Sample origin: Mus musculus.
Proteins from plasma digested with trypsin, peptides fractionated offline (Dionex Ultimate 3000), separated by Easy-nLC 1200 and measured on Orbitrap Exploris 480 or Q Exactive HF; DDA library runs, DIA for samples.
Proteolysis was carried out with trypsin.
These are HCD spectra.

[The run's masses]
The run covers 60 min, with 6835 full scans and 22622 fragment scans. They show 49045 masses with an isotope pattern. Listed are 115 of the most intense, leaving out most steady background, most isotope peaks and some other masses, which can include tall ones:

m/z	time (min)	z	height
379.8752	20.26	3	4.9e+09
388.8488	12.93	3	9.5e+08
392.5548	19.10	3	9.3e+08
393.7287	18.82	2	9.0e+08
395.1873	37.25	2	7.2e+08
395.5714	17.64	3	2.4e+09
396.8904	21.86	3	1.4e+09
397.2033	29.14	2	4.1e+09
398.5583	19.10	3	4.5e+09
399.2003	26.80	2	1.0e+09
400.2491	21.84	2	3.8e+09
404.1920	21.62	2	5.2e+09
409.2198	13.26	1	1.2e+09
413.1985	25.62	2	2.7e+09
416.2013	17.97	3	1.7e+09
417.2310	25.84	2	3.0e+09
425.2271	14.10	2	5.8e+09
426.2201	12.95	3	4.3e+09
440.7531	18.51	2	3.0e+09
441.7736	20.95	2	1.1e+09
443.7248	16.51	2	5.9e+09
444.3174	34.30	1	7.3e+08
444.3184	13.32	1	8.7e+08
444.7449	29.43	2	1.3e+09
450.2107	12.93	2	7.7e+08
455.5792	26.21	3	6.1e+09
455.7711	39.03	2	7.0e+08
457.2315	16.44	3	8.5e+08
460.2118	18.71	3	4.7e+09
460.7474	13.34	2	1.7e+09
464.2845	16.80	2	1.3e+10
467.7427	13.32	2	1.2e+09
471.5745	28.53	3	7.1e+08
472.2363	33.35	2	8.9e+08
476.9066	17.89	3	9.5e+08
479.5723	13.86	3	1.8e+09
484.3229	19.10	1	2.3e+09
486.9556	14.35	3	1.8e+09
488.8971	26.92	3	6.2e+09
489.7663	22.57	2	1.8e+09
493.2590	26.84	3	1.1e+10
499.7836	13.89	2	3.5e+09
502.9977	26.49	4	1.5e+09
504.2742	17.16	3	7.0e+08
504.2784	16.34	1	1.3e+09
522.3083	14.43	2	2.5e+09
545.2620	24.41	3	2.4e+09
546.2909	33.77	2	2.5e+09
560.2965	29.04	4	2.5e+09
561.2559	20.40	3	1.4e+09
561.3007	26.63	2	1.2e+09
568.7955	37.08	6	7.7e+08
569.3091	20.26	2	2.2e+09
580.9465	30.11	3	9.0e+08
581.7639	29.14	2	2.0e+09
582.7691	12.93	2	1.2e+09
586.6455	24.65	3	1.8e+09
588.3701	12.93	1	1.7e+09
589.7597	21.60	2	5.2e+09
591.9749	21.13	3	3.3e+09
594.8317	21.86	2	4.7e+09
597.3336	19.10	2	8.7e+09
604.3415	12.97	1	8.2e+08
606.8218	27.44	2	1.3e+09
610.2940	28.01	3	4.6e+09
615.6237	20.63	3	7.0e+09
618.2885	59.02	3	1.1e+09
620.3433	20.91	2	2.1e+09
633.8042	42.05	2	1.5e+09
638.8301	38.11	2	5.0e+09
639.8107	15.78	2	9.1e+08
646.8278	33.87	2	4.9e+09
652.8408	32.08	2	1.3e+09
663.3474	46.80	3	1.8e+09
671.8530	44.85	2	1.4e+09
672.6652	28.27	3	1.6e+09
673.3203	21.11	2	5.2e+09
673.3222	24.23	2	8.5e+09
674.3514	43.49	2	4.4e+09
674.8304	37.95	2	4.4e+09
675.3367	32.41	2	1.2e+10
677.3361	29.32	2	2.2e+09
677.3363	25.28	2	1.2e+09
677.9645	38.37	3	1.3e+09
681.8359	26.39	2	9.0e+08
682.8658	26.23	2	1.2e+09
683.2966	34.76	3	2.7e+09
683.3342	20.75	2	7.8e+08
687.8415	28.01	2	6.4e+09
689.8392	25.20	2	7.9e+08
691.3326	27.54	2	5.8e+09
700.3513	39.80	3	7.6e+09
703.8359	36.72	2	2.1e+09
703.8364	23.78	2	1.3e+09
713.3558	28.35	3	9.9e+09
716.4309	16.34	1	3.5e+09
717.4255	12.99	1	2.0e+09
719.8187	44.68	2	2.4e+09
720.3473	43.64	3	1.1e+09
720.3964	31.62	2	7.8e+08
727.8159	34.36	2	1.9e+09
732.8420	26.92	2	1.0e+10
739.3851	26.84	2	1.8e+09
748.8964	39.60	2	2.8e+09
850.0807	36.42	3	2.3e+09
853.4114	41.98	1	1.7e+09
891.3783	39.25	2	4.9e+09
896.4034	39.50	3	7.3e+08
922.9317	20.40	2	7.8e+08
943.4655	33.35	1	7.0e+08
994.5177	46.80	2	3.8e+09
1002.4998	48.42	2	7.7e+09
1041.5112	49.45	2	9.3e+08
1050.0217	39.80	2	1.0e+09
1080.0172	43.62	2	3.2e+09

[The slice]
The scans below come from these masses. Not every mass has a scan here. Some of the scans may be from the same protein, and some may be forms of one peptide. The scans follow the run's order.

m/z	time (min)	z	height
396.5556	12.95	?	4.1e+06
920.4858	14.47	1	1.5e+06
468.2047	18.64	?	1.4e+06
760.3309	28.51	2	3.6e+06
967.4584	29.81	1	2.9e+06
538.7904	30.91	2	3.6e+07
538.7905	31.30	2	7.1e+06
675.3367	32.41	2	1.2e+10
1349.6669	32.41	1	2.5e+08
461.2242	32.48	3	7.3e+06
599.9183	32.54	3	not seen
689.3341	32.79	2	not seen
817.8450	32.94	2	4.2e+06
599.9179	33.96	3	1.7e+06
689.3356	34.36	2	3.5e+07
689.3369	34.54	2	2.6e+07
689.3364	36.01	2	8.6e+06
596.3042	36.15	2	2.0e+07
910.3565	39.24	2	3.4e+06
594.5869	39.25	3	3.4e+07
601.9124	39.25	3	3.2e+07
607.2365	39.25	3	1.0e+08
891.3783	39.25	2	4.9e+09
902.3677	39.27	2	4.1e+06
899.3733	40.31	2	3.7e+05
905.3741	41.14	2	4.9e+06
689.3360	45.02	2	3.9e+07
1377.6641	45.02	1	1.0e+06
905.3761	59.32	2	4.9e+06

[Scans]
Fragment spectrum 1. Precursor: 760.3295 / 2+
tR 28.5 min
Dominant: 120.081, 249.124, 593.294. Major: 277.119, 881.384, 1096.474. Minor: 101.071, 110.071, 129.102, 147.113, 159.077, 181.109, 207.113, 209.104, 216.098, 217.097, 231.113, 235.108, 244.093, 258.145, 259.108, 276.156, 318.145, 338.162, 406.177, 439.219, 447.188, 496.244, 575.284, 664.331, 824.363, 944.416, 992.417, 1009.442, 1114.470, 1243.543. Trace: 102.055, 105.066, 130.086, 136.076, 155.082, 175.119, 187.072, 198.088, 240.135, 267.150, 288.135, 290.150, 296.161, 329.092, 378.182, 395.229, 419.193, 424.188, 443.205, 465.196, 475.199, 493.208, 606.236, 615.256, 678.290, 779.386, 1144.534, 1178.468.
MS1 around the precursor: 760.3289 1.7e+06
ID: EFFSQGC[+57.0215]APGYEK
Probability: 99%
Runners-up: none in contention
Protein: Serotransferrin (Tf, Q921I1)
Assignments: 120.081 (imm(F)); 593.294 (y5); 249.124 (a2); 881.384 (y8); 277.119 (b2); 1096.474 (y10); 664.331 (y6); 447.188 (PGYE internal); 129.102 (y1-H2O); 992.417 (y9-NH3); 259.108 (b2-H2O); 147.113 (y1); 1243.543 (y11); 1009.442 (y9); 258.145 (y2-H2O); 101.071 (imm(Q)); 207.113 (FS-CO internal); 824.363 (y7); 276.156 (y2); 575.284 (y5-H2O); 235.108 (FS internal); 318.145 (PGY internal); 439.219 (y3); 406.177 (b3-H2O); 216.098 (SQ internal); 496.244 (y4); 217.097 (FS-H2O internal); 102.055 (a1); 493.208 (b4-H2O); 136.076 (imm(Y)); 130.086 (y1-NH3); 155.082 (PG internal); 424.188 (b3); 678.290 (b6-H2O); 198.088 (SQ-H2O internal)

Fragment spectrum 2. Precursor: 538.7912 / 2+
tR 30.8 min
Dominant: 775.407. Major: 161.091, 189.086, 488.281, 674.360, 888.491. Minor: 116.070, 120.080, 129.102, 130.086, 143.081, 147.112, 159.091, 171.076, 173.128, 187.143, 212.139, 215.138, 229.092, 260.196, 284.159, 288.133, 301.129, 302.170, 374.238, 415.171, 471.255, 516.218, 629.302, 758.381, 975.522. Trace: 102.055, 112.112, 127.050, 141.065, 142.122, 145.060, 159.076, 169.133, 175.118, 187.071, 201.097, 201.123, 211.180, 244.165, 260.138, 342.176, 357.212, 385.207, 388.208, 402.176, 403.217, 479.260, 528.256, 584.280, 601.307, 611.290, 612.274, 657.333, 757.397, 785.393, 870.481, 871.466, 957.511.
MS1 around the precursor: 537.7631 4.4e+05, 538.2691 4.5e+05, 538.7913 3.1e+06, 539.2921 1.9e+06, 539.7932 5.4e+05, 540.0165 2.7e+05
ID: TSITWNNLK
Probability: 99%
Runners-up: none in contention
Protein: Serotransferrin (Tf, Q921I1)
Assignments: 775.407 (y6); 161.091 (a2); 674.360 (y5); 189.086 (b2); 888.491 (y7); 488.281 (y4); 284.159 (b3-H2O); 173.128 (SI-CO internal); 374.238 (y3); 215.138 (IT internal); 171.076 (b2-H2O); 147.112 (y1); 975.522 (y8); 187.143 (IT-CO internal); 471.255 (y4-NH3); 516.218 (TWNN internal); 288.133 (TW internal); 159.091 (imm(W)); 129.102 (y1-H2O); 229.092 (NN internal); 758.381 (y6-NH3); 302.170 (b3); 260.196 (y2); 415.171 (WNN internal); 301.129 (WN internal); 130.086 (y1-NH3); 201.123 (SI internal); 657.333 (y5-NH3); 260.138 (TW-CO internal); 357.212 (y3-NH3); 342.176 (NNL internal); 403.217 (b4); 757.397 (y6-H2O); 388.208 (y6²⁺); 385.207 (b4-H2O); 871.466 (y7-NH3); 402.176 (TWN internal); 479.260 (y8-H2O²⁺); 528.256 (WNNL internal); 957.511 (y8-H2O); 870.481 (y7-H2O); 201.097 (NN-CO internal)

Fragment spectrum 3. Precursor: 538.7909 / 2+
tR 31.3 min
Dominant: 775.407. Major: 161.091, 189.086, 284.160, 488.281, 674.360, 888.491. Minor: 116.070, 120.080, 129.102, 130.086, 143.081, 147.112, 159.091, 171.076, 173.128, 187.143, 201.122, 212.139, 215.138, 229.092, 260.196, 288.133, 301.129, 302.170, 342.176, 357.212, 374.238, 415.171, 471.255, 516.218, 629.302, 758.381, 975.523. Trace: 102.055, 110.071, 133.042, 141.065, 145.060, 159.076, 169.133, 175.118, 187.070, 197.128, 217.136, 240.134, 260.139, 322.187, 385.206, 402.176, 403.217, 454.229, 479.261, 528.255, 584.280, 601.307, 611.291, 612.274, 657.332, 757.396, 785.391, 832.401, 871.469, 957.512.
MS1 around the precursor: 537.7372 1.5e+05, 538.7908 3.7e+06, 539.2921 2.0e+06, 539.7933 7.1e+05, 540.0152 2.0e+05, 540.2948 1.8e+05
Same precursor as scan 2. The peaks in common include that scan's y1, y2, y3, y4, y5, y6, y7 and y8.
ID: TSITWNNLK
Probability: 99%
Runners-up: none in contention
Protein: Serotransferrin (Tf, Q921I1)
Assignments: 775.407 (y6); 161.091 (a2); 674.360 (y5); 189.086 (b2); 888.491 (y7); 488.281 (y4); 284.160 (b3-H2O); 173.128 (SI-CO internal); 374.238 (y3); 129.102 (y1-H2O); 147.112 (y1); 215.138 (IT internal); 171.076 (b2-H2O); 187.143 (IT-CO internal); 975.523 (y8); 471.255 (y4-NH3); 516.218 (TWNN internal); 758.381 (y6-NH3); 288.133 (TW internal); 229.092 (NN internal); 159.091 (imm(W)); 301.129 (WN internal); 130.086 (y1-NH3); 415.171 (WNN internal); 342.176 (NNL internal); 260.196 (y2); 302.170 (b3); 357.212 (y3-NH3); 201.122 (SI internal); 657.332 (y5-NH3); 402.176 (TWN internal); 260.139 (TW-CO internal); 479.261 (y8-H2O²⁺); 403.217 (b4); 528.255 (WNNL internal); 757.396 (y6-H2O); 871.469 (y7-NH3); 385.206 (b4-H2O); 957.512 (y8-H2O); 197.128 (IT-H2O internal)

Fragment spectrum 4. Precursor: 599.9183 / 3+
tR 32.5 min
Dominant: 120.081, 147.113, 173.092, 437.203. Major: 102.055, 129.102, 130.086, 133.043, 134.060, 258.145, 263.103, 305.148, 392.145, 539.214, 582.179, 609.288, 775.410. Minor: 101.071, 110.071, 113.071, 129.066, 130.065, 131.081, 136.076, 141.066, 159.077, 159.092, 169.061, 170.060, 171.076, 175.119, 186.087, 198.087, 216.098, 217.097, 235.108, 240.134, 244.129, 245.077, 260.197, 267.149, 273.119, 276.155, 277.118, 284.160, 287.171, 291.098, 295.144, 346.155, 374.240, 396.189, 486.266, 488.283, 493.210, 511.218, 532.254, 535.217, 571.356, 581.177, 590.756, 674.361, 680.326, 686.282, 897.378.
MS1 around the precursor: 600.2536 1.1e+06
ID: FDEFFSQGC[+57.0215]AP[+15.9949]GYEK
Probability: 70%
Runners-up: none in contention
Protein: Serotransferrin (Tf, Q921I1), if the peptide is right
Assignments: 120.081 (imm(F)); 147.113 (y1); 129.102 (y1-H2O); 609.288 (y5); 130.086 (y1-NH3); 392.145 (b3); 263.103 (b2); 102.055 (imm(E)); 258.145 (y2-H2O); 539.214 (b4); 133.043 (imm(C(cam))); 305.148 (y5²⁺); 235.108 (a2); 276.155 (y2); 101.071 (imm(Q)); 186.087 (QG internal); 245.077 (DE internal); 198.087 (SQ-H2O internal); 216.098 (SQ internal); 686.282 (b5); 511.218 (a4); 680.326 (y6); 273.119 (SQG internal); 136.076 (imm(Y)); 295.144 (FF internal); 897.378 (y8); 277.118 (EF internal); 267.149 (FF-CO internal); 171.076 (P[+15.9949]G internal)

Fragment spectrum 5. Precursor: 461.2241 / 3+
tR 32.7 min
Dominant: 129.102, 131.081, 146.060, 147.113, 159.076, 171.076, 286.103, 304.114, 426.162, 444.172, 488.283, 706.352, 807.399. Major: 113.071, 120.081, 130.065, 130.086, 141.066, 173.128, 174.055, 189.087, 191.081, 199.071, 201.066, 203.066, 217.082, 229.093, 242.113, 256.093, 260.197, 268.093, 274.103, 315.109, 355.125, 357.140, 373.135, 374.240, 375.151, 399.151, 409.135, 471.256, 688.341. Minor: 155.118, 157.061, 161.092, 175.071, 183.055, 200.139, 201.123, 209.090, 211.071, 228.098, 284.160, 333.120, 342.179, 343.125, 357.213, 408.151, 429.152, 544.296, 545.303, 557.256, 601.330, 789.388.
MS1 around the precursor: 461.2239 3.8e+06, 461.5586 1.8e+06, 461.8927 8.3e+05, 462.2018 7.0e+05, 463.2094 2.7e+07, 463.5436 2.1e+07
Compared with scan 2, this peptide measures about 305.08 Da heavier. The peaks in common include that scan's y1, y2, y3 and y4.
ID: ASDTSITW[+31.9898]NNLK
Probability: 90%
Runners-up: none in contention
Protein: Serotransferrin (Tf, Q921I1)
Assignments: 286.103 (SDT-H2O internal); 444.172 (b5-H2O); 488.283 (y4); 159.076 (b2); 807.399 (y6); 131.081 (a2); 304.114 (SDT internal); 147.113 (y1); 129.102 (y1-H2O); 171.076 (TS-H2O internal); 706.352 (y5); 374.240 (y3); 189.087 (TS internal); 217.082 (DT internal); 203.066 (SD internal); 256.093 (b3-H2O); 130.086 (y1-NH3); 229.093 (NN internal); 357.140 (b4-H2O); 471.256 (y4-NH3); 375.151 (b4); 274.103 (b3); 199.071 (DT-H2O internal); 260.197 (y2); 173.128 (SI-CO internal); 141.066 (b2-H2O); 201.123 (SI internal); 557.256 (b6-H2O); 161.092 (TS-CO internal); 357.213 (y3-NH3); 789.388 (y6-H2O); 342.179 (NNL internal); 175.071 (SD-CO internal); 333.120 (W[+31.9898]N internal)

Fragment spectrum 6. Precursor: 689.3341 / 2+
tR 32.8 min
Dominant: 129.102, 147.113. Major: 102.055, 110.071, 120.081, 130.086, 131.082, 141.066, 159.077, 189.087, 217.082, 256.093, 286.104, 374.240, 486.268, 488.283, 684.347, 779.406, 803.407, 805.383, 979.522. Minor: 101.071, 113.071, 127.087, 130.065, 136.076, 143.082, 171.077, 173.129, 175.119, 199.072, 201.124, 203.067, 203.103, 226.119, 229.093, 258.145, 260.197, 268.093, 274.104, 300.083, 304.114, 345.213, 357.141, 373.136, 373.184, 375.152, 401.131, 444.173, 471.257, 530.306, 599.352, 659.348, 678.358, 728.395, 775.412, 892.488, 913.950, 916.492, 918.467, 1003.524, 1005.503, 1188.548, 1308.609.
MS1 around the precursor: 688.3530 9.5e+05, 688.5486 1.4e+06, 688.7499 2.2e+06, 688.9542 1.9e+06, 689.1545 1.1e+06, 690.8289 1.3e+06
Relative to scan 5, the neutral mass is about 4.00 Da lighter. Shared peaks include that scan's b2, b3, b4, y1, y2, y3 and y4. Shifted by that mass: scan 5's y6 to 803.407.
ID: ASDTSIT[+27.9949]WNNLK
Probability: 85%
Runners-up: none in contention
Protein: Serotransferrin (Tf, Q921I1)
Assignments: 129.102 (y1-H2O); 147.113 (y1); 488.283 (y4); 803.407 (y6); 130.086 (y1-NH3); 159.077 (b2); 286.104 (SDT-H2O internal); 131.082 (a2); 374.240 (y3); 256.093 (b3-H2O); 141.066 (b2-H2O); 916.492 (y7); 1003.524 (y8); 444.173 (b5-H2O); 304.114 (SDT internal); 471.257 (y4-NH3); 274.104 (b3); 260.197 (y2); 357.141 (b4-H2O); 375.152 (b4)

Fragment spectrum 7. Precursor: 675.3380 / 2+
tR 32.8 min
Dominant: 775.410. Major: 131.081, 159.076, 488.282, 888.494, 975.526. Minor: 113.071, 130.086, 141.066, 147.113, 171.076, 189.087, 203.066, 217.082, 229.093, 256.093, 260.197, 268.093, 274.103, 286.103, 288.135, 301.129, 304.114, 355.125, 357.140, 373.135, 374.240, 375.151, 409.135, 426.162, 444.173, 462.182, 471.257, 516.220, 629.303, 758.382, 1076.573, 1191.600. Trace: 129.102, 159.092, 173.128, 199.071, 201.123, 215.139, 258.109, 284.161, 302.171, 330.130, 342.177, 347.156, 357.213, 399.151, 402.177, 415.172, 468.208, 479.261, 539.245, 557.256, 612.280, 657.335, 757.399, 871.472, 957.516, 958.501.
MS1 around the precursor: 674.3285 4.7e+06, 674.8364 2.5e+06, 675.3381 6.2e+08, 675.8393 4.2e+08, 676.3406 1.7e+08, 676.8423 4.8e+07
Relative to scan 6, this peptide measures about 27.99 Da lighter. Shared peaks include that scan's b2, b3, b4, y1, y2, y3 and y4. Shifted by that mass: that scan's y6 to 775.410, y7 to 888.494, y8 to 975.526.
ID: ASDTSITWNNLK
Probability: 99%
Runners-up: none in contention
Protein: Serotransferrin (Tf, Q921I1)
Assignments: 775.410 (y6); 975.526 (y8); 888.494 (y7); 488.282 (y4); 159.076 (b2); 131.081 (a2); 256.093 (b3-H2O); 286.103 (SDT-H2O internal); 1076.573 (y9); 375.151 (b4); 374.240 (y3); 217.082 (DT internal); 274.103 (b3); 444.173 (b5-H2O); 304.114 (SDT internal); 147.113 (y1); 189.087 (TS internal); 1191.600 (y10); 141.066 (b2-H2O); 471.257 (y4-NH3); 357.140 (b4-H2O); 758.382 (y6-NH3); 260.197 (y2); 516.220 (TWNN internal); 171.076 (TS-H2O internal); 130.086 (y1-NH3); 203.066 (SD internal); 301.129 (WN internal); 229.093 (NN internal); 288.135 (TW internal); 462.182 (b5); 657.335 (y5-NH3); 199.071 (DT-H2O internal); 129.102 (y1-H2O); 357.213 (y3-NH3); 159.092 (imm(W)); 958.501 (y8-NH3); 557.256 (b6-H2O); 284.161 (TSI-H2O internal); 957.516 (y8-H2O); 871.472 (y7-NH3); 479.261 (y8-H2O²⁺); 173.128 (SI-CO internal); 342.177 (NNL internal); 302.171 (TSI internal); 347.156 (a4); 201.123 (SI internal); 402.177 (TWN internal); 415.172 (WNN internal); 757.399 (y6-H2O); 215.139 (IT internal)

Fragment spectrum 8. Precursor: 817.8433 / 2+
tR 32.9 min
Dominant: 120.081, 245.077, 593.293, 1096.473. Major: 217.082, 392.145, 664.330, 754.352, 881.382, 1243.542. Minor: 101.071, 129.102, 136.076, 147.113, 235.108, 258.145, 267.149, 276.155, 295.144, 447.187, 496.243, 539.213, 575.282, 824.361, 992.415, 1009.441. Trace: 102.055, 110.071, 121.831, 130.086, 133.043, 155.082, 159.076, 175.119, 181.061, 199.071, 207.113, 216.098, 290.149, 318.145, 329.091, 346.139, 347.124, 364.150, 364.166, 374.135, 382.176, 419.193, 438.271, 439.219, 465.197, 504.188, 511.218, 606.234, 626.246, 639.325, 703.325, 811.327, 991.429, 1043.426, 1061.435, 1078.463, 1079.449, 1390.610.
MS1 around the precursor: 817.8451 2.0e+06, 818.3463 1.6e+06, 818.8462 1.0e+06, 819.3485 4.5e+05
Against scan 1, this peptide measures about 115.03 Da heavier. The peaks in common include scan 1's y4, y5, y6, y7, y8, y9, y10 and y11. Moved by the same mass: scan 1's b2 to 392.145 (b3 here), b3 to 539.213 (b4 here).
ID: DEFFSQGC[+57.0215]APGYEK
Probability: 99%
Runners-up: none in contention
Protein: Serotransferrin (Tf, Q921I1)
Assignments: 593.293 (y5); 245.077 (b2); 120.081 (imm(F)); 1096.473 (y10); 881.382 (y8); 392.145 (b3); 217.082 (a2); 1243.542 (y11); 664.330 (y6); 267.149 (FF-CO internal); 992.415 (y9-NH3); 1009.441 (y9); 447.187 (PGYE internal); 147.113 (y1); 824.361 (y7); 276.155 (y2); 129.102 (y1-H2O); 295.144 (FF internal); 575.282 (y5-H2O); 258.145 (y2-H2O); 101.071 (imm(Q)); 496.243 (y4); 136.076 (imm(Y)); 539.213 (b4); 235.108 (FS internal); 439.219 (y3); 130.086 (y1-NH3); 318.145 (PGY internal); 216.098 (SQ internal); 1390.610 (y12); 1079.449 (y10-NH3); 374.135 (b3-H2O); 991.429 (y9-H2O); 382.176 (FFS internal); 364.166 (FFS-H2O internal); 626.246 (b5); 1078.463 (y10-H2O); 207.113 (FS-CO internal); 511.218 (a4); 102.055 (imm(E)); 133.043 (imm(C(cam))); 155.082 (PG internal); 811.327 (b7); 364.150 (a3)

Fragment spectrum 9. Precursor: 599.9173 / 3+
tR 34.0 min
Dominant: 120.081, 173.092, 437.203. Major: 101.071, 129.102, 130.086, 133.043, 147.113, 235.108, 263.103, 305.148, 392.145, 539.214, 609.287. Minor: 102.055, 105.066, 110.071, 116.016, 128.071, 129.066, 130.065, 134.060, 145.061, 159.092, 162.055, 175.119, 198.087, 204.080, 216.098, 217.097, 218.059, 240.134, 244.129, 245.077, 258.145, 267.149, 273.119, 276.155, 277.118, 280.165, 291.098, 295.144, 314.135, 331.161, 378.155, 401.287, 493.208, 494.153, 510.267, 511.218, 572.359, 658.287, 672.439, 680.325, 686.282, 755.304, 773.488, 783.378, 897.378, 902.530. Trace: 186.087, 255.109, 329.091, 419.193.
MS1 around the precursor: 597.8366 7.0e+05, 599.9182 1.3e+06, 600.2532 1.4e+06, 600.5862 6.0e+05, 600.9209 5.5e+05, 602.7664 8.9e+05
ID: FDEFFSQGC[+57.0215]AP[+15.9949]GYEK
Probability: 70%
Runners-up: none in contention
Protein: Serotransferrin (Tf, Q921I1), if the peptide is right
Assignments: 120.081 (imm(F)); 147.113 (y1); 263.103 (b2); 609.287 (y5); 392.145 (b3); 129.102 (y1-H2O); 130.086 (y1-NH3); 235.108 (a2); 101.071 (imm(Q)); 133.043 (imm(C(cam))); 305.148 (y5²⁺); 539.214 (b4); 276.155 (y2); 258.145 (y2-H2O); 102.055 (imm(E)); 216.098 (SQ internal); 686.282 (b5); 245.077 (DE internal); 680.325 (y6); 198.087 (SQ-H2O internal); 511.218 (a4); 277.118 (EF internal); 273.119 (SQG internal); 218.059 (GC[+57.0215] internal); 267.149 (FF-CO internal); 658.287 (a5); 897.378 (y8); 295.144 (FF internal); 755.304 (b6-H2O); 255.109 (SQG-H2O internal); 186.087 (QG internal)

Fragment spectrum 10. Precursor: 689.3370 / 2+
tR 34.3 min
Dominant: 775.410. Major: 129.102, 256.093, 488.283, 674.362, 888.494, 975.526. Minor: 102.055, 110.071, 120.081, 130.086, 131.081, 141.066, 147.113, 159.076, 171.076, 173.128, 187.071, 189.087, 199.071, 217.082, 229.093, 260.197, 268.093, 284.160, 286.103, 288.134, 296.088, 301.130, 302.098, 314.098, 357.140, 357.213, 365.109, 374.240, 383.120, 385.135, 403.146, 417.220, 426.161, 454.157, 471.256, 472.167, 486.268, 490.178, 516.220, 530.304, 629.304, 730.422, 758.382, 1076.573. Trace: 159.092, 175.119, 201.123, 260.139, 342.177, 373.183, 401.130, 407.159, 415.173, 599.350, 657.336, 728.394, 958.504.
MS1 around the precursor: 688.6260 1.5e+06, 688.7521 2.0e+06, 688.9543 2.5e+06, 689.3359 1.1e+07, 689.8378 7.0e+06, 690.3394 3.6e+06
The same precursor as scan 6, but 2 min later. A modification may sit on another residue here, which would move the fragments between the two sites. Recurring here: scan 6's y1, y2, y3 and y4.
ID: [+27.9949]-ASDTSITWNNLK
Probability: 80%
Runners-up: AS[+27.9949]DTSITWNNLK, 5%
Protein: Serotransferrin (Tf, Q921I1)
Assignments for the first candidate: 775.410 (y6); 975.526 (y8); 674.362 (y5); 888.494 (y7); 488.283 (y4); 129.102 (y1-H2O); 147.113 (y1); 374.240 (y3); 472.167 (b5-H2O); 159.076 (a2); 189.087 (TS internal); 217.082 (DT internal); 187.071 (b2); 471.256 (y4-NH3); 171.076 (TS-H2O internal); 403.146 (b4); 288.134 (TW internal); 130.086 (y1-NH3); 1076.573 (y9); 516.220 (TWNN internal); 302.098 (b3); 229.093 (NN internal); 385.135 (b4-H2O); 199.071 (DT-H2O internal); 260.197 (y2); 173.128 (SI-CO internal); 758.382 (y6-NH3); 357.213 (y3-NH3); 301.130 (WN internal); 490.178 (b5); 159.092 (imm(W)); 958.504 (y8-NH3); 657.336 (y5-NH3); 342.177 (NNL internal); 201.123 (SI internal); 260.139 (TW-CO internal); 415.173 (WNN internal)

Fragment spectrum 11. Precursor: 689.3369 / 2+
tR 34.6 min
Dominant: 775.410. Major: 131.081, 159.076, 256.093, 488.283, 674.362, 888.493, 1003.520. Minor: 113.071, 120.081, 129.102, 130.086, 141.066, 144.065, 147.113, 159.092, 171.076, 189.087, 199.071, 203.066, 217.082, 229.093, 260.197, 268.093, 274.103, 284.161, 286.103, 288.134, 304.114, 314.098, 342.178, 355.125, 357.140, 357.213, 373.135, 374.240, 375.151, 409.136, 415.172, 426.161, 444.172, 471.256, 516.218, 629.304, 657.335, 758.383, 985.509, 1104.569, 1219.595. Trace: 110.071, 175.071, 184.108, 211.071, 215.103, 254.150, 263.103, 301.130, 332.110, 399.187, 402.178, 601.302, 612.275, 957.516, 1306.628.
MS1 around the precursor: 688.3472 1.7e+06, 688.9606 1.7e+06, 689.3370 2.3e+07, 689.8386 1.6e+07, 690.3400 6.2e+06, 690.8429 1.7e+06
The same precursor as scan 6, but 2 min later. A modification may sit on another residue here, which would move the fragments between the two sites. Recurring here: that scan's b2, b3, b4, y1, y2, y3, y4 and y8.
ID: ASDTS[+27.9949]ITWNNLK
Probability: 90%
Runners-up: none in contention
Protein: Serotransferrin (Tf, Q921I1)
Assignments: 775.410 (y6); 674.362 (y5); 1003.520 (y8); 488.283 (y4); 888.493 (y7); 131.081 (a2); 159.076 (b2); 256.093 (b3-H2O); 217.082 (DT internal); 1104.569 (y9); 374.240 (y3); 286.103 (SDT-H2O internal); 141.066 (b2-H2O); 274.103 (b3); 1219.595 (y10); 147.113 (y1); 189.087 (DT-CO internal); 471.256 (y4-NH3); 129.102 (y1-H2O); 375.151 (b4); 985.509 (y8-H2O); 304.114 (SDT internal); 203.066 (SD internal); 314.098 (DTS[+27.9949]-H2O internal); 159.092 (imm(W)); 758.383 (y6-NH3); 199.071 (DT-H2O internal); 130.086 (y1-NH3); 260.197 (y2); 229.093 (NN internal); 357.213 (y3-NH3); 657.335 (y5-NH3); 288.134 (TW internal); 415.172 (WNN internal); 357.140 (b4-H2O); 342.178 (NNL internal); 516.218 (TWNN internal); 1306.628 (y11); 175.071 (SD-CO internal); 402.178 (TWN internal); 332.110 (DTS[+27.9949] internal); 301.130 (WN internal)

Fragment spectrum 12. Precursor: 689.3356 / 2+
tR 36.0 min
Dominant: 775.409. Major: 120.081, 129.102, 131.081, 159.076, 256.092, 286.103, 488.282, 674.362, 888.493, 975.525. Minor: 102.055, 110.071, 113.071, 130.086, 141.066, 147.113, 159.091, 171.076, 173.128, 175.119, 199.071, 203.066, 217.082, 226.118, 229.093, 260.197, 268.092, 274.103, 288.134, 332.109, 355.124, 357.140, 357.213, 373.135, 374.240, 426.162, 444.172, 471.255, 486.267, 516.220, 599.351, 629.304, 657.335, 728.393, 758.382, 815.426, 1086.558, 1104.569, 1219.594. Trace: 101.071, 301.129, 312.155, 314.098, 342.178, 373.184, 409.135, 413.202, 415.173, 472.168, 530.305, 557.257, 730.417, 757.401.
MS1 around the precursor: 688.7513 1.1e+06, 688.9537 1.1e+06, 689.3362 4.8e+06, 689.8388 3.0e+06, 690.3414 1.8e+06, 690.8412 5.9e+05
Same precursor as scan 11. A modification may sit on another residue here, which would move the fragments between the two sites. The peaks in common include scan 11's y2, y3, y4, y5, y6, y7, y9 and y10.
ID: ASDT[+27.9949]SITWNNLK
Probability: 60%
Runners-up: ASDTS[+27.9949]ITWNNLK, 30%
Protein: Serotransferrin (Tf, Q921I1)
Assignments for the first candidate: 775.409 (y6); 674.362 (y5); 159.076 (b2); 129.102 (y1-H2O); 131.081 (a2); 488.282 (y4); 888.493 (y7); 256.092 (b3-H2O); 975.525 (y8); 147.113 (y1); 374.240 (y3); 1219.594 (y10); 274.103 (b3); 1086.558 (y9-H2O); 141.066 (b2-H2O); 203.066 (SD internal); 130.086 (y1-NH3); 471.255 (y4-NH3); 199.071 (T[+27.9949]S-H2O internal); 516.220 (TWNN internal); 260.197 (y2); 217.082 (T[+27.9949]S internal); 758.382 (y6-NH3); 357.213 (y3-NH3); 332.109 (SDT[+27.9949] internal); 229.093 (NN internal); 288.134 (TW internal); 1104.569 (y9); 657.335 (y5-NH3); 159.091 (imm(W)); 472.168 (b5-H2O); 342.178 (NNL internal); 415.173 (WNN internal); 301.129 (WN internal); 757.401 (y6-H2O); 314.098 (SDT[+27.9949]-H2O internal)

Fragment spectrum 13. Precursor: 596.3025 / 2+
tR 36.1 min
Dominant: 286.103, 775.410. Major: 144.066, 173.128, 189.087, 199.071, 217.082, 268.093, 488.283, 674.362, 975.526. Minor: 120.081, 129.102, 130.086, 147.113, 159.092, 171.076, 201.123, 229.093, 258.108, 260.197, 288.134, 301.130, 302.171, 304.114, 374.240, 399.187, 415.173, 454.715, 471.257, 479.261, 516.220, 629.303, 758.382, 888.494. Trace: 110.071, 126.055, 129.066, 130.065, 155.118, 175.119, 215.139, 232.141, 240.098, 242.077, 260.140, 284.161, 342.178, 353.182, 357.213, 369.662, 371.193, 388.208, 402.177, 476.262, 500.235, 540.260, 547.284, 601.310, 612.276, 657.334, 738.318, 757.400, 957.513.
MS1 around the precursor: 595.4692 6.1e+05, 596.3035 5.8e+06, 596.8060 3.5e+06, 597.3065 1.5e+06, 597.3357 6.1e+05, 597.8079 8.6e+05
Relative to scan 2, this peptide measures about 115.02 Da heavier. The peaks in common include scan 2's y2, y3, y4, y5, y6, y6²⁺, y7 and y8. Moved by the same mass: scan 2's b2 to 304.114 (b3 here).
ID: DTSITWNNLK
Probability: 99%
Runners-up: none in contention
Protein: Serotransferrin (Tf, Q921I1)
Assignments: 775.410 (y6); 286.103 (b3-H2O); 189.087 (a2); 674.362 (y5); 199.071 (b2-H2O); 173.128 (SI-CO internal); 975.526 (y8); 488.283 (y4); 217.082 (b2); 888.494 (y7); 374.240 (y3); 147.113 (y1); 129.102 (y1-H2O); 201.123 (SI internal); 471.257 (y4-NH3); 304.114 (b3); 288.134 (TW internal); 758.382 (y6-NH3); 479.261 (y8-H2O²⁺); 516.220 (TWNN internal); 399.187 (b4-H2O); 302.171 (TSI internal); 229.093 (NN internal); 415.173 (WNN internal); 260.197 (y2); 130.086 (y1-NH3); 159.092 (imm(W)); 301.130 (WN internal); 260.140 (TW-CO internal); 657.334 (y5-NH3); 284.161 (TSI-H2O internal); 357.213 (y3-NH3); 215.139 (IT internal); 342.178 (NNL internal); 388.208 (y6²⁺); 402.177 (TWN internal); 757.400 (y6-H2O); 957.513 (y8-H2O); 500.235 (b5-H2O)

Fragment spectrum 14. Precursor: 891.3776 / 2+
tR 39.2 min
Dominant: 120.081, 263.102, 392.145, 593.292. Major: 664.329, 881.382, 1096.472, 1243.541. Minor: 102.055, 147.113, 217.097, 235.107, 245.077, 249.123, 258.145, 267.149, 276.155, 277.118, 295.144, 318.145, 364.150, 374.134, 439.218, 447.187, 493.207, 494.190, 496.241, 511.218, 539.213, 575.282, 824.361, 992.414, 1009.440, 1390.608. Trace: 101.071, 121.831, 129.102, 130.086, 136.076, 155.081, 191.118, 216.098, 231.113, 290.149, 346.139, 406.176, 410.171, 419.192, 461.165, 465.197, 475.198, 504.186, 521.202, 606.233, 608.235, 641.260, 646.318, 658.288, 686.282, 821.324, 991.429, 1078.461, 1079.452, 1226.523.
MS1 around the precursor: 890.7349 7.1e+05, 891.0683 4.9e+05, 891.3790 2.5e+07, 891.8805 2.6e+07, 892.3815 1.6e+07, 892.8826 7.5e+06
Relative to scan 8, this peptide measures about 147.07 Da heavier. The peaks in common include scan 8's y5, y6, y7, y8, y9, y10, y11 and y12. Moved by the same mass: that scan's b2 to 392.145 (b3 here), b3 to 539.213 (b4 here), b4 to 686.282 (b5 here).
ID: FDEFFSQGC[+57.0215]APGYEK
Probability: 99%
Runners-up: none in contention
Protein: Serotransferrin (Tf, Q921I1)
Assignments: 593.292 (y5); 392.145 (b3); 120.081 (imm(F)); 263.102 (b2); 1096.472 (y10); 881.382 (y8); 1243.541 (y11); 664.329 (y6); 235.107 (a2); 245.077 (DE internal); 447.187 (PGYE internal); 539.213 (b4); 992.414 (y9-NH3); 1009.440 (y9); 267.149 (FF-CO internal); 277.118 (EF internal); 511.218 (a4); 276.155 (y2); 575.282 (y5-H2O); 824.361 (y7); 258.145 (y2-H2O); 147.113 (y1); 295.144 (FF internal); 249.123 (EF-CO internal); 496.241 (y4); 1390.608 (y12); 318.145 (PGY internal); 374.134 (b3-H2O); 102.055 (imm(E)); 439.218 (y3); 364.150 (a3); 129.102 (y1-H2O); 658.288 (a5); 130.086 (y1-NH3); 136.076 (imm(Y)); 155.081 (PG internal); 991.429 (y9-H2O); 216.098 (SQ internal); 521.202 (b4-H2O); 1226.523 (y11-NH3); 1079.452 (y10-NH3); 1078.461 (y10-H2O); 686.282 (b5); 101.071 (imm(Q)); 646.318 (y6-H2O)

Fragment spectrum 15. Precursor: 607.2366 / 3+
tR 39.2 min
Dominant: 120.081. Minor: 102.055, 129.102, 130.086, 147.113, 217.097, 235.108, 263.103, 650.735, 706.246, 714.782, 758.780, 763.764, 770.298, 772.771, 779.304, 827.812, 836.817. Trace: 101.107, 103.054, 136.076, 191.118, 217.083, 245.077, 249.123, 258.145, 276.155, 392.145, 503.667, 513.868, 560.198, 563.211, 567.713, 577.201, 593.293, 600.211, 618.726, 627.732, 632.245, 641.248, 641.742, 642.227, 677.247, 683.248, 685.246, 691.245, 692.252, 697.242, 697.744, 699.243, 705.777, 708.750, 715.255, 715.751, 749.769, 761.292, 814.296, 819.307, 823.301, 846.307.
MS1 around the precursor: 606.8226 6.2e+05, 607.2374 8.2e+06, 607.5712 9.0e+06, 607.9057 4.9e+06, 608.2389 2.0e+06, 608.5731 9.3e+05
ID: none found

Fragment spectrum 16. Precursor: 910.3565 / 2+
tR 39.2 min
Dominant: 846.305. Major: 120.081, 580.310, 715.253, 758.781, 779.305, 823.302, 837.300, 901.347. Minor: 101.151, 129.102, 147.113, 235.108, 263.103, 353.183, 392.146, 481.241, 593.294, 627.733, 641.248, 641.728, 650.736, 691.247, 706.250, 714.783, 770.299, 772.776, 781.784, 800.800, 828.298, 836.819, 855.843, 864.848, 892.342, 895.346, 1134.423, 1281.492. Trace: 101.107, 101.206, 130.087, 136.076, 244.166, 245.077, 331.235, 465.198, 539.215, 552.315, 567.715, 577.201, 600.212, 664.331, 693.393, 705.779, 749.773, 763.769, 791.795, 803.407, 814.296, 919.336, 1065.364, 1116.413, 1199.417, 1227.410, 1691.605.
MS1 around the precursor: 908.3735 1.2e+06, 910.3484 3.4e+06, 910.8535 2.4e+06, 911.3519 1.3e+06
ID: no peptide assigned

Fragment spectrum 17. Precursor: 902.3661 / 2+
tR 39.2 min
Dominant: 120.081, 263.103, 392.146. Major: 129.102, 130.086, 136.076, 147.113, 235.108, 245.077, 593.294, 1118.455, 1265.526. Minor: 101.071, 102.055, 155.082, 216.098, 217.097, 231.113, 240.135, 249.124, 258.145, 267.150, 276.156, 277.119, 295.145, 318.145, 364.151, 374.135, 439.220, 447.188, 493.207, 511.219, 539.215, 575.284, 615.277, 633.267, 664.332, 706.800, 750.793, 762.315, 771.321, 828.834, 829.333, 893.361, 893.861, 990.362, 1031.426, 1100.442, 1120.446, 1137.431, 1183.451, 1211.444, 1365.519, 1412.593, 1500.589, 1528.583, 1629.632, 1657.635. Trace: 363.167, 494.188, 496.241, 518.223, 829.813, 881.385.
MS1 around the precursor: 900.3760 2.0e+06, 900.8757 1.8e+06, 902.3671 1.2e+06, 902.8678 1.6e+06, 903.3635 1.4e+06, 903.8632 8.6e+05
ID: unassigned

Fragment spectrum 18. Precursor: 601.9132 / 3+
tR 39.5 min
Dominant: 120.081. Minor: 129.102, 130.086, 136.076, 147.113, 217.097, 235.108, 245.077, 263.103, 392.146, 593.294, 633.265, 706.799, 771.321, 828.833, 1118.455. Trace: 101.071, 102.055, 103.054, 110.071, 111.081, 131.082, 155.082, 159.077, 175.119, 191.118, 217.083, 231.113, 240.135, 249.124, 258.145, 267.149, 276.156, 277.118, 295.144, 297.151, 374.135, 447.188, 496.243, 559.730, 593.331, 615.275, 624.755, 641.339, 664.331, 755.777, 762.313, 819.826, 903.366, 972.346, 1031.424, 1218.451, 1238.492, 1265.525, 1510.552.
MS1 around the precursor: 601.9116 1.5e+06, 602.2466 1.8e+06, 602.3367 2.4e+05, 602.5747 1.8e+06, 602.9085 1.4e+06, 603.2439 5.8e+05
ID: no peptide assigned

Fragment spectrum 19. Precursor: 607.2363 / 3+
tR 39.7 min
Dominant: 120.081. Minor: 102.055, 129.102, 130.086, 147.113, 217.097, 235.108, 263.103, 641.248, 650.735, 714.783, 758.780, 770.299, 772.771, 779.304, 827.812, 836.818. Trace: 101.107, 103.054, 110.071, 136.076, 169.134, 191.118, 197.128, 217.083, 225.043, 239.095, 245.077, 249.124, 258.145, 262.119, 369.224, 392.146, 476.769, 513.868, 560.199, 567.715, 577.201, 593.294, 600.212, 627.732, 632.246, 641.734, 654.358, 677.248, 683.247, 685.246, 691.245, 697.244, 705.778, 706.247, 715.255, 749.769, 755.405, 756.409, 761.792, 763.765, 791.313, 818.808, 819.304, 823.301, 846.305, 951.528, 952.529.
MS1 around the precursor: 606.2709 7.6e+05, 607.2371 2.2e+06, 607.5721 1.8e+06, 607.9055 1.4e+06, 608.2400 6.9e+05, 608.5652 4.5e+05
ID: FDEFFSQGC[+57.0215]APGYEK + a calcium ion in place of two protons (+37.947 Da) (site open)
Probability: 40%
Runners-up: none in contention
Protein: Serotransferrin (Tf, Q921I1), if the peptide is right
Assignments: 120.081 (imm(F)); 836.818 (y14²⁺); 235.108 (a2); 130.086 (y1-NH3); 779.304 (y13²⁺); 129.102 (y1-H2O); 263.103 (b2); 147.113 (y1); 714.783 (y12²⁺); 770.299 (y13-H2O²⁺); 827.812 (y14-H2O²⁺); 641.248 (y11²⁺); 102.055 (imm(E)); 136.076 (imm(Y)); 392.146 (b3); 245.077 (DE internal); 705.778 (y12-H2O²⁺); 567.715 (y10²⁺); 685.246 (y6-NH3); 632.246 (y11-H2O²⁺); 217.083 (DE-CO internal); 101.107 (imm(K))

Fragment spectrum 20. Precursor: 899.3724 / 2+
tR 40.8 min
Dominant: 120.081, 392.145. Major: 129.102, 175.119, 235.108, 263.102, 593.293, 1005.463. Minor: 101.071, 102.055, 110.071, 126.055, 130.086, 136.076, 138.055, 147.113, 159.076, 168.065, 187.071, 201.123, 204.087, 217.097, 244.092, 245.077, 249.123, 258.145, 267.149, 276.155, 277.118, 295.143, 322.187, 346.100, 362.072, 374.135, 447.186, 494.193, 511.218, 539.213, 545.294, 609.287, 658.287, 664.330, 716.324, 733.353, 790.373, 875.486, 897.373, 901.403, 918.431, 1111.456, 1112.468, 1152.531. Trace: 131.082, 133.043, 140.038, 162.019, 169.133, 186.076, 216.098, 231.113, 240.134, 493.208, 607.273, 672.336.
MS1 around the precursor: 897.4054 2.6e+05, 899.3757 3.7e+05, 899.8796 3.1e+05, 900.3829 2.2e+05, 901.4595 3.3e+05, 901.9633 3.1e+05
ID: not identified

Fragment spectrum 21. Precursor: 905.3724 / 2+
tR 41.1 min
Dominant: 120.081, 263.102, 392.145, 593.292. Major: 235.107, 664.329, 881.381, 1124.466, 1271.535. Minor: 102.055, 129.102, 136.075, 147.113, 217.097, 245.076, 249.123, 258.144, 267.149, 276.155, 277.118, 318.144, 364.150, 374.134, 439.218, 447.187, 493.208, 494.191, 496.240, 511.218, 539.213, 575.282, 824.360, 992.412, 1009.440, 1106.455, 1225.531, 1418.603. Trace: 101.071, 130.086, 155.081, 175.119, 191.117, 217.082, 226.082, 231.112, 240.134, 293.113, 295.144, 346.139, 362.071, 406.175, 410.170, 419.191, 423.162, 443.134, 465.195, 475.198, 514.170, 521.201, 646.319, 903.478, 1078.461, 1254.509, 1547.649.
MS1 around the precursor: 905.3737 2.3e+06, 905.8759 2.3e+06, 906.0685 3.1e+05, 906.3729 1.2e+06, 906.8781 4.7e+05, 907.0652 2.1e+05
Against scan 14, the neutral mass is about 27.99 Da heavier. The peaks in common include that scan's y2, y3, y4, y5, y6, y7, y8 and y9. Moved by the same mass: scan 14's y10 to 1124.466, y11 to 1271.535, y12 to 1418.603.
ID: FDEFFS[+27.9949]QGC[+57.0215]APGYEK
Probability: 90%
Runners-up: none in contention
Protein: Serotransferrin (Tf, Q921I1)
Assignments: 593.292 (y5); 120.081 (imm(F)); 392.145 (b3); 263.102 (b2); 881.381 (y8); 1271.535 (y11); 1124.466 (y10); 664.329 (y6); 235.107 (a2); 245.076 (DE internal); 447.187 (PGYE internal); 1106.455 (y10-H2O); 539.213 (b4); 1418.603 (y12); 136.075 (imm(Y)); 267.149 (FF-CO internal); 147.113 (y1); 511.218 (a4); 249.123 (EF-CO internal); 277.118 (EF internal); 258.144 (y2-H2O); 575.282 (y5-H2O); 824.360 (y7); 992.412 (y9-NH3); 276.155 (y2); 102.055 (imm(E)); 496.240 (y4); 1009.440 (y9); 129.102 (y1-H2O); 439.218 (y3); 318.144 (PGY internal); 374.134 (b3-H2O); 364.150 (a3); 295.144 (FF internal); 410.170 (FFS[+27.9949] internal); 130.086 (y1-NH3); 101.071 (imm(Q)); 155.081 (PG internal); 217.082 (DE-CO internal); 646.319 (y6-H2O); 1547.649 (y13); 1254.509 (y11-NH3); 521.201 (b4-H2O); 293.113 (YE internal)

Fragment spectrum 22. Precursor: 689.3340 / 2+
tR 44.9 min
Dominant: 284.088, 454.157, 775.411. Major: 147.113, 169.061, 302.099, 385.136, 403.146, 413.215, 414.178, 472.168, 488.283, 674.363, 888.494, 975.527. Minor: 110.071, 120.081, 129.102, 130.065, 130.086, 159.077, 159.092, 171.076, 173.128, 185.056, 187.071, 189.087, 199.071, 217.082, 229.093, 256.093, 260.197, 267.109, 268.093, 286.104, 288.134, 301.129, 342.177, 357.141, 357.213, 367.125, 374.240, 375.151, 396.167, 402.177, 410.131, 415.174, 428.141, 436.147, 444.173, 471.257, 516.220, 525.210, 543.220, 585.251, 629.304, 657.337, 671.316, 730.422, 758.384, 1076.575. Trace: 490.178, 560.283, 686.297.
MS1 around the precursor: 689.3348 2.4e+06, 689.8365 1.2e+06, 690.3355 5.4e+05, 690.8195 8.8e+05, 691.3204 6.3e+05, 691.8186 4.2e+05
The same precursor as scan 6, but 12 min later. A modification may sit on another residue here, which would move the fragments between the two sites. The peaks in common include scan 6's y1, y2, y3 and y4.
ID: [+27.9949]-ASDTSITWNNLK
Probability: 90%
Runners-up: none in contention
Protein: Serotransferrin (Tf, Q921I1)
Assignments: 775.411 (y6); 284.088 (b3-H2O); 472.168 (b5-H2O); 302.099 (b3); 674.363 (y5); 385.136 (b4-H2O); 975.527 (y8); 488.283 (y4); 888.494 (y7); 169.061 (b2-H2O); 147.113 (y1); 403.146 (b4); 187.071 (b2); 374.240 (y3); 129.102 (y1-H2O); 171.076 (TS-H2O internal); 229.093 (NN internal); 189.087 (TS internal); 130.086 (y1-NH3); 260.197 (y2); 288.134 (TW internal); 516.220 (TWNN internal); 758.384 (y6-NH3); 1076.575 (y9); 471.257 (y4-NH3); 375.151 (a4); 159.092 (imm(W)); 585.251 (b6-H2O); 415.174 (WNN internal); 357.213 (y3-NH3); 301.129 (WN internal); 657.337 (y5-NH3); 159.077 (a2); 217.082 (DT internal); 199.071 (DT-H2O internal); 342.177 (NNL internal); 402.177 (TWN internal); 490.178 (b5); 686.297 (b7-H2O)

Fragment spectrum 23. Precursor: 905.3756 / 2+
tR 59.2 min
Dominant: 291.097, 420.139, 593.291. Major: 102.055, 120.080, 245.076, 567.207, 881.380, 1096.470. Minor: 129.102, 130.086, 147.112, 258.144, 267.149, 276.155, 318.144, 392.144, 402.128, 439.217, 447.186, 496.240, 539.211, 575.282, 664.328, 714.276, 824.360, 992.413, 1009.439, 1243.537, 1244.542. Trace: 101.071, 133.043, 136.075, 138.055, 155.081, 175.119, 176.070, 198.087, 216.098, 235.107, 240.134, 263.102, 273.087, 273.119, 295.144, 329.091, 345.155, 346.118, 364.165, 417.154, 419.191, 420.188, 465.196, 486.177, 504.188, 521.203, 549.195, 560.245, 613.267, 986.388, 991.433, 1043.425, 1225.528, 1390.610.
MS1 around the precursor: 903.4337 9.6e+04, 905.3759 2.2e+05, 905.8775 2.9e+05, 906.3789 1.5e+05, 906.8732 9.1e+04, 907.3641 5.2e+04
Same precursor as scan 21, but 18 min later. A modification may sit on another residue here, which would move the fragments between the two sites. Shared peaks include scan 21's y2, y3, y4, y5, y6, y7, y8 and y9.
ID: [+27.9949]-FDEFFSQGC[+57.0215]APGYEK
Probability: 85%
Runners-up: none in contention
Protein: Serotransferrin (Tf, Q921I1)
Assignments: 593.291 (y5); 420.139 (b3); 291.097 (b2); 120.080 (imm(F)); 567.207 (b4); 881.380 (y8); 1096.470 (y10); 245.076 (DE internal); 102.055 (imm(E)); 664.328 (y6); 447.186 (PGYE internal); 402.128 (b3-H2O); 1244.542 (y11+i); 1243.537 (y11); 276.155 (y2); 392.144 (a3); 147.112 (y1); 258.144 (y2-H2O); 992.413 (y9-NH3); 1009.439 (y9); 496.240 (y4); 129.102 (y1-H2O); 439.217 (y3); 714.276 (b5); 824.360 (y7); 267.149 (FF-CO internal); 318.144 (PGY internal); 575.282 (y5-H2O); 130.086 (y1-NH3); 539.211 (a4); 101.071 (imm(Q)); 136.075 (imm(Y)); 235.107 (FS internal); 549.195 (b4-H2O); 155.081 (PG internal); 1390.610 (y12); 216.098 (SQ internal); 198.087 (SQ-H2O internal); 295.144 (FF internal); 986.388 (b8); 273.119 (SQG internal); 420.188 (FSQG internal); 133.043 (imm(C(cam))); 991.433 (y9-H2O); 273.087 (b2-H2O); 1225.528 (y11-H2O); 176.070 (b1); 346.118 (QGC[+57.0215] internal); 613.267 (y11-H2O²⁺); 417.154 (QGC[+57.0215]A internal); 263.102 (a2)

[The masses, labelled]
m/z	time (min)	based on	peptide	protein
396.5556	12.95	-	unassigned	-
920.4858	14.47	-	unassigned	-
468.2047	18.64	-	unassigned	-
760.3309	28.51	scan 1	EFFSQGC[+57.0215]APGYEK	Tf
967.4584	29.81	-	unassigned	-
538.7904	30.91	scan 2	TSITWNNLK	Tf
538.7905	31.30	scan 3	TSITWNNLK	Tf
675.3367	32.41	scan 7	ASDTSITWNNLK	Tf
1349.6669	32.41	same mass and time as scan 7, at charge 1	ASDTSITWNNLK	Tf
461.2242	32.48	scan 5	ASDTSITW[+31.9898]NNLK	Tf
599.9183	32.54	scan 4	FDEFFSQGC[+57.0215]AP[+15.9949]GYEK (uncertain)	Tf, if the peptide is right
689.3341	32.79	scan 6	ASDTSIT[+27.9949]WNNLK	Tf
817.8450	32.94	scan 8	DEFFSQGC[+57.0215]APGYEK	Tf
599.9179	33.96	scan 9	FDEFFSQGC[+57.0215]AP[+15.9949]GYEK (uncertain)	Tf, if the peptide is right
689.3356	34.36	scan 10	[+27.9949]-ASDTSITWNNLK (site uncertain)	Tf
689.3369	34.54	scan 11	ASDTS[+27.9949]ITWNNLK	Tf
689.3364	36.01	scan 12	ASDT[+27.9949]SITWNNLK (site uncertain)	Tf
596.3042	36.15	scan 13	DTSITWNNLK	Tf
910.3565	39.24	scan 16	unassigned	-
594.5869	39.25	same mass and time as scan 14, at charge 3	FDEFFSQGC[+57.0215]APGYEK	Tf
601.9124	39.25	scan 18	unassigned	-
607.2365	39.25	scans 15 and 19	FDEFFSQGC[+57.0215]APGYEK with a calcium ion in place of two protons (+37.947 Da); the site is not settled (only a guess)	Tf, if the peptide is right
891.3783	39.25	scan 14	FDEFFSQGC[+57.0215]APGYEK	Tf
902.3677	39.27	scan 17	unassigned	-
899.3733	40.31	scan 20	unassigned	-
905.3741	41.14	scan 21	FDEFFS[+27.9949]QGC[+57.0215]APGYEK	Tf
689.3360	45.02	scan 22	[+27.9949]-ASDTSITWNNLK	Tf
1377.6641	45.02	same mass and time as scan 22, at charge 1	[+27.9949]-ASDTSITWNNLK	Tf
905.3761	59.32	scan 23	[+27.9949]-FDEFFSQGC[+57.0215]APGYEK	Tf

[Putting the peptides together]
- Scans 1, 2, 3, 5, 6, 7, 8, 10, 11, 12, 13, 14, 21, 22 and 23: 6 peptides of Serotransferrin (Tf, Q921I1). These scans cover residues 456-467 and 498-512 of its 697 residues. Scans 4, 9 and 19 may belong here too.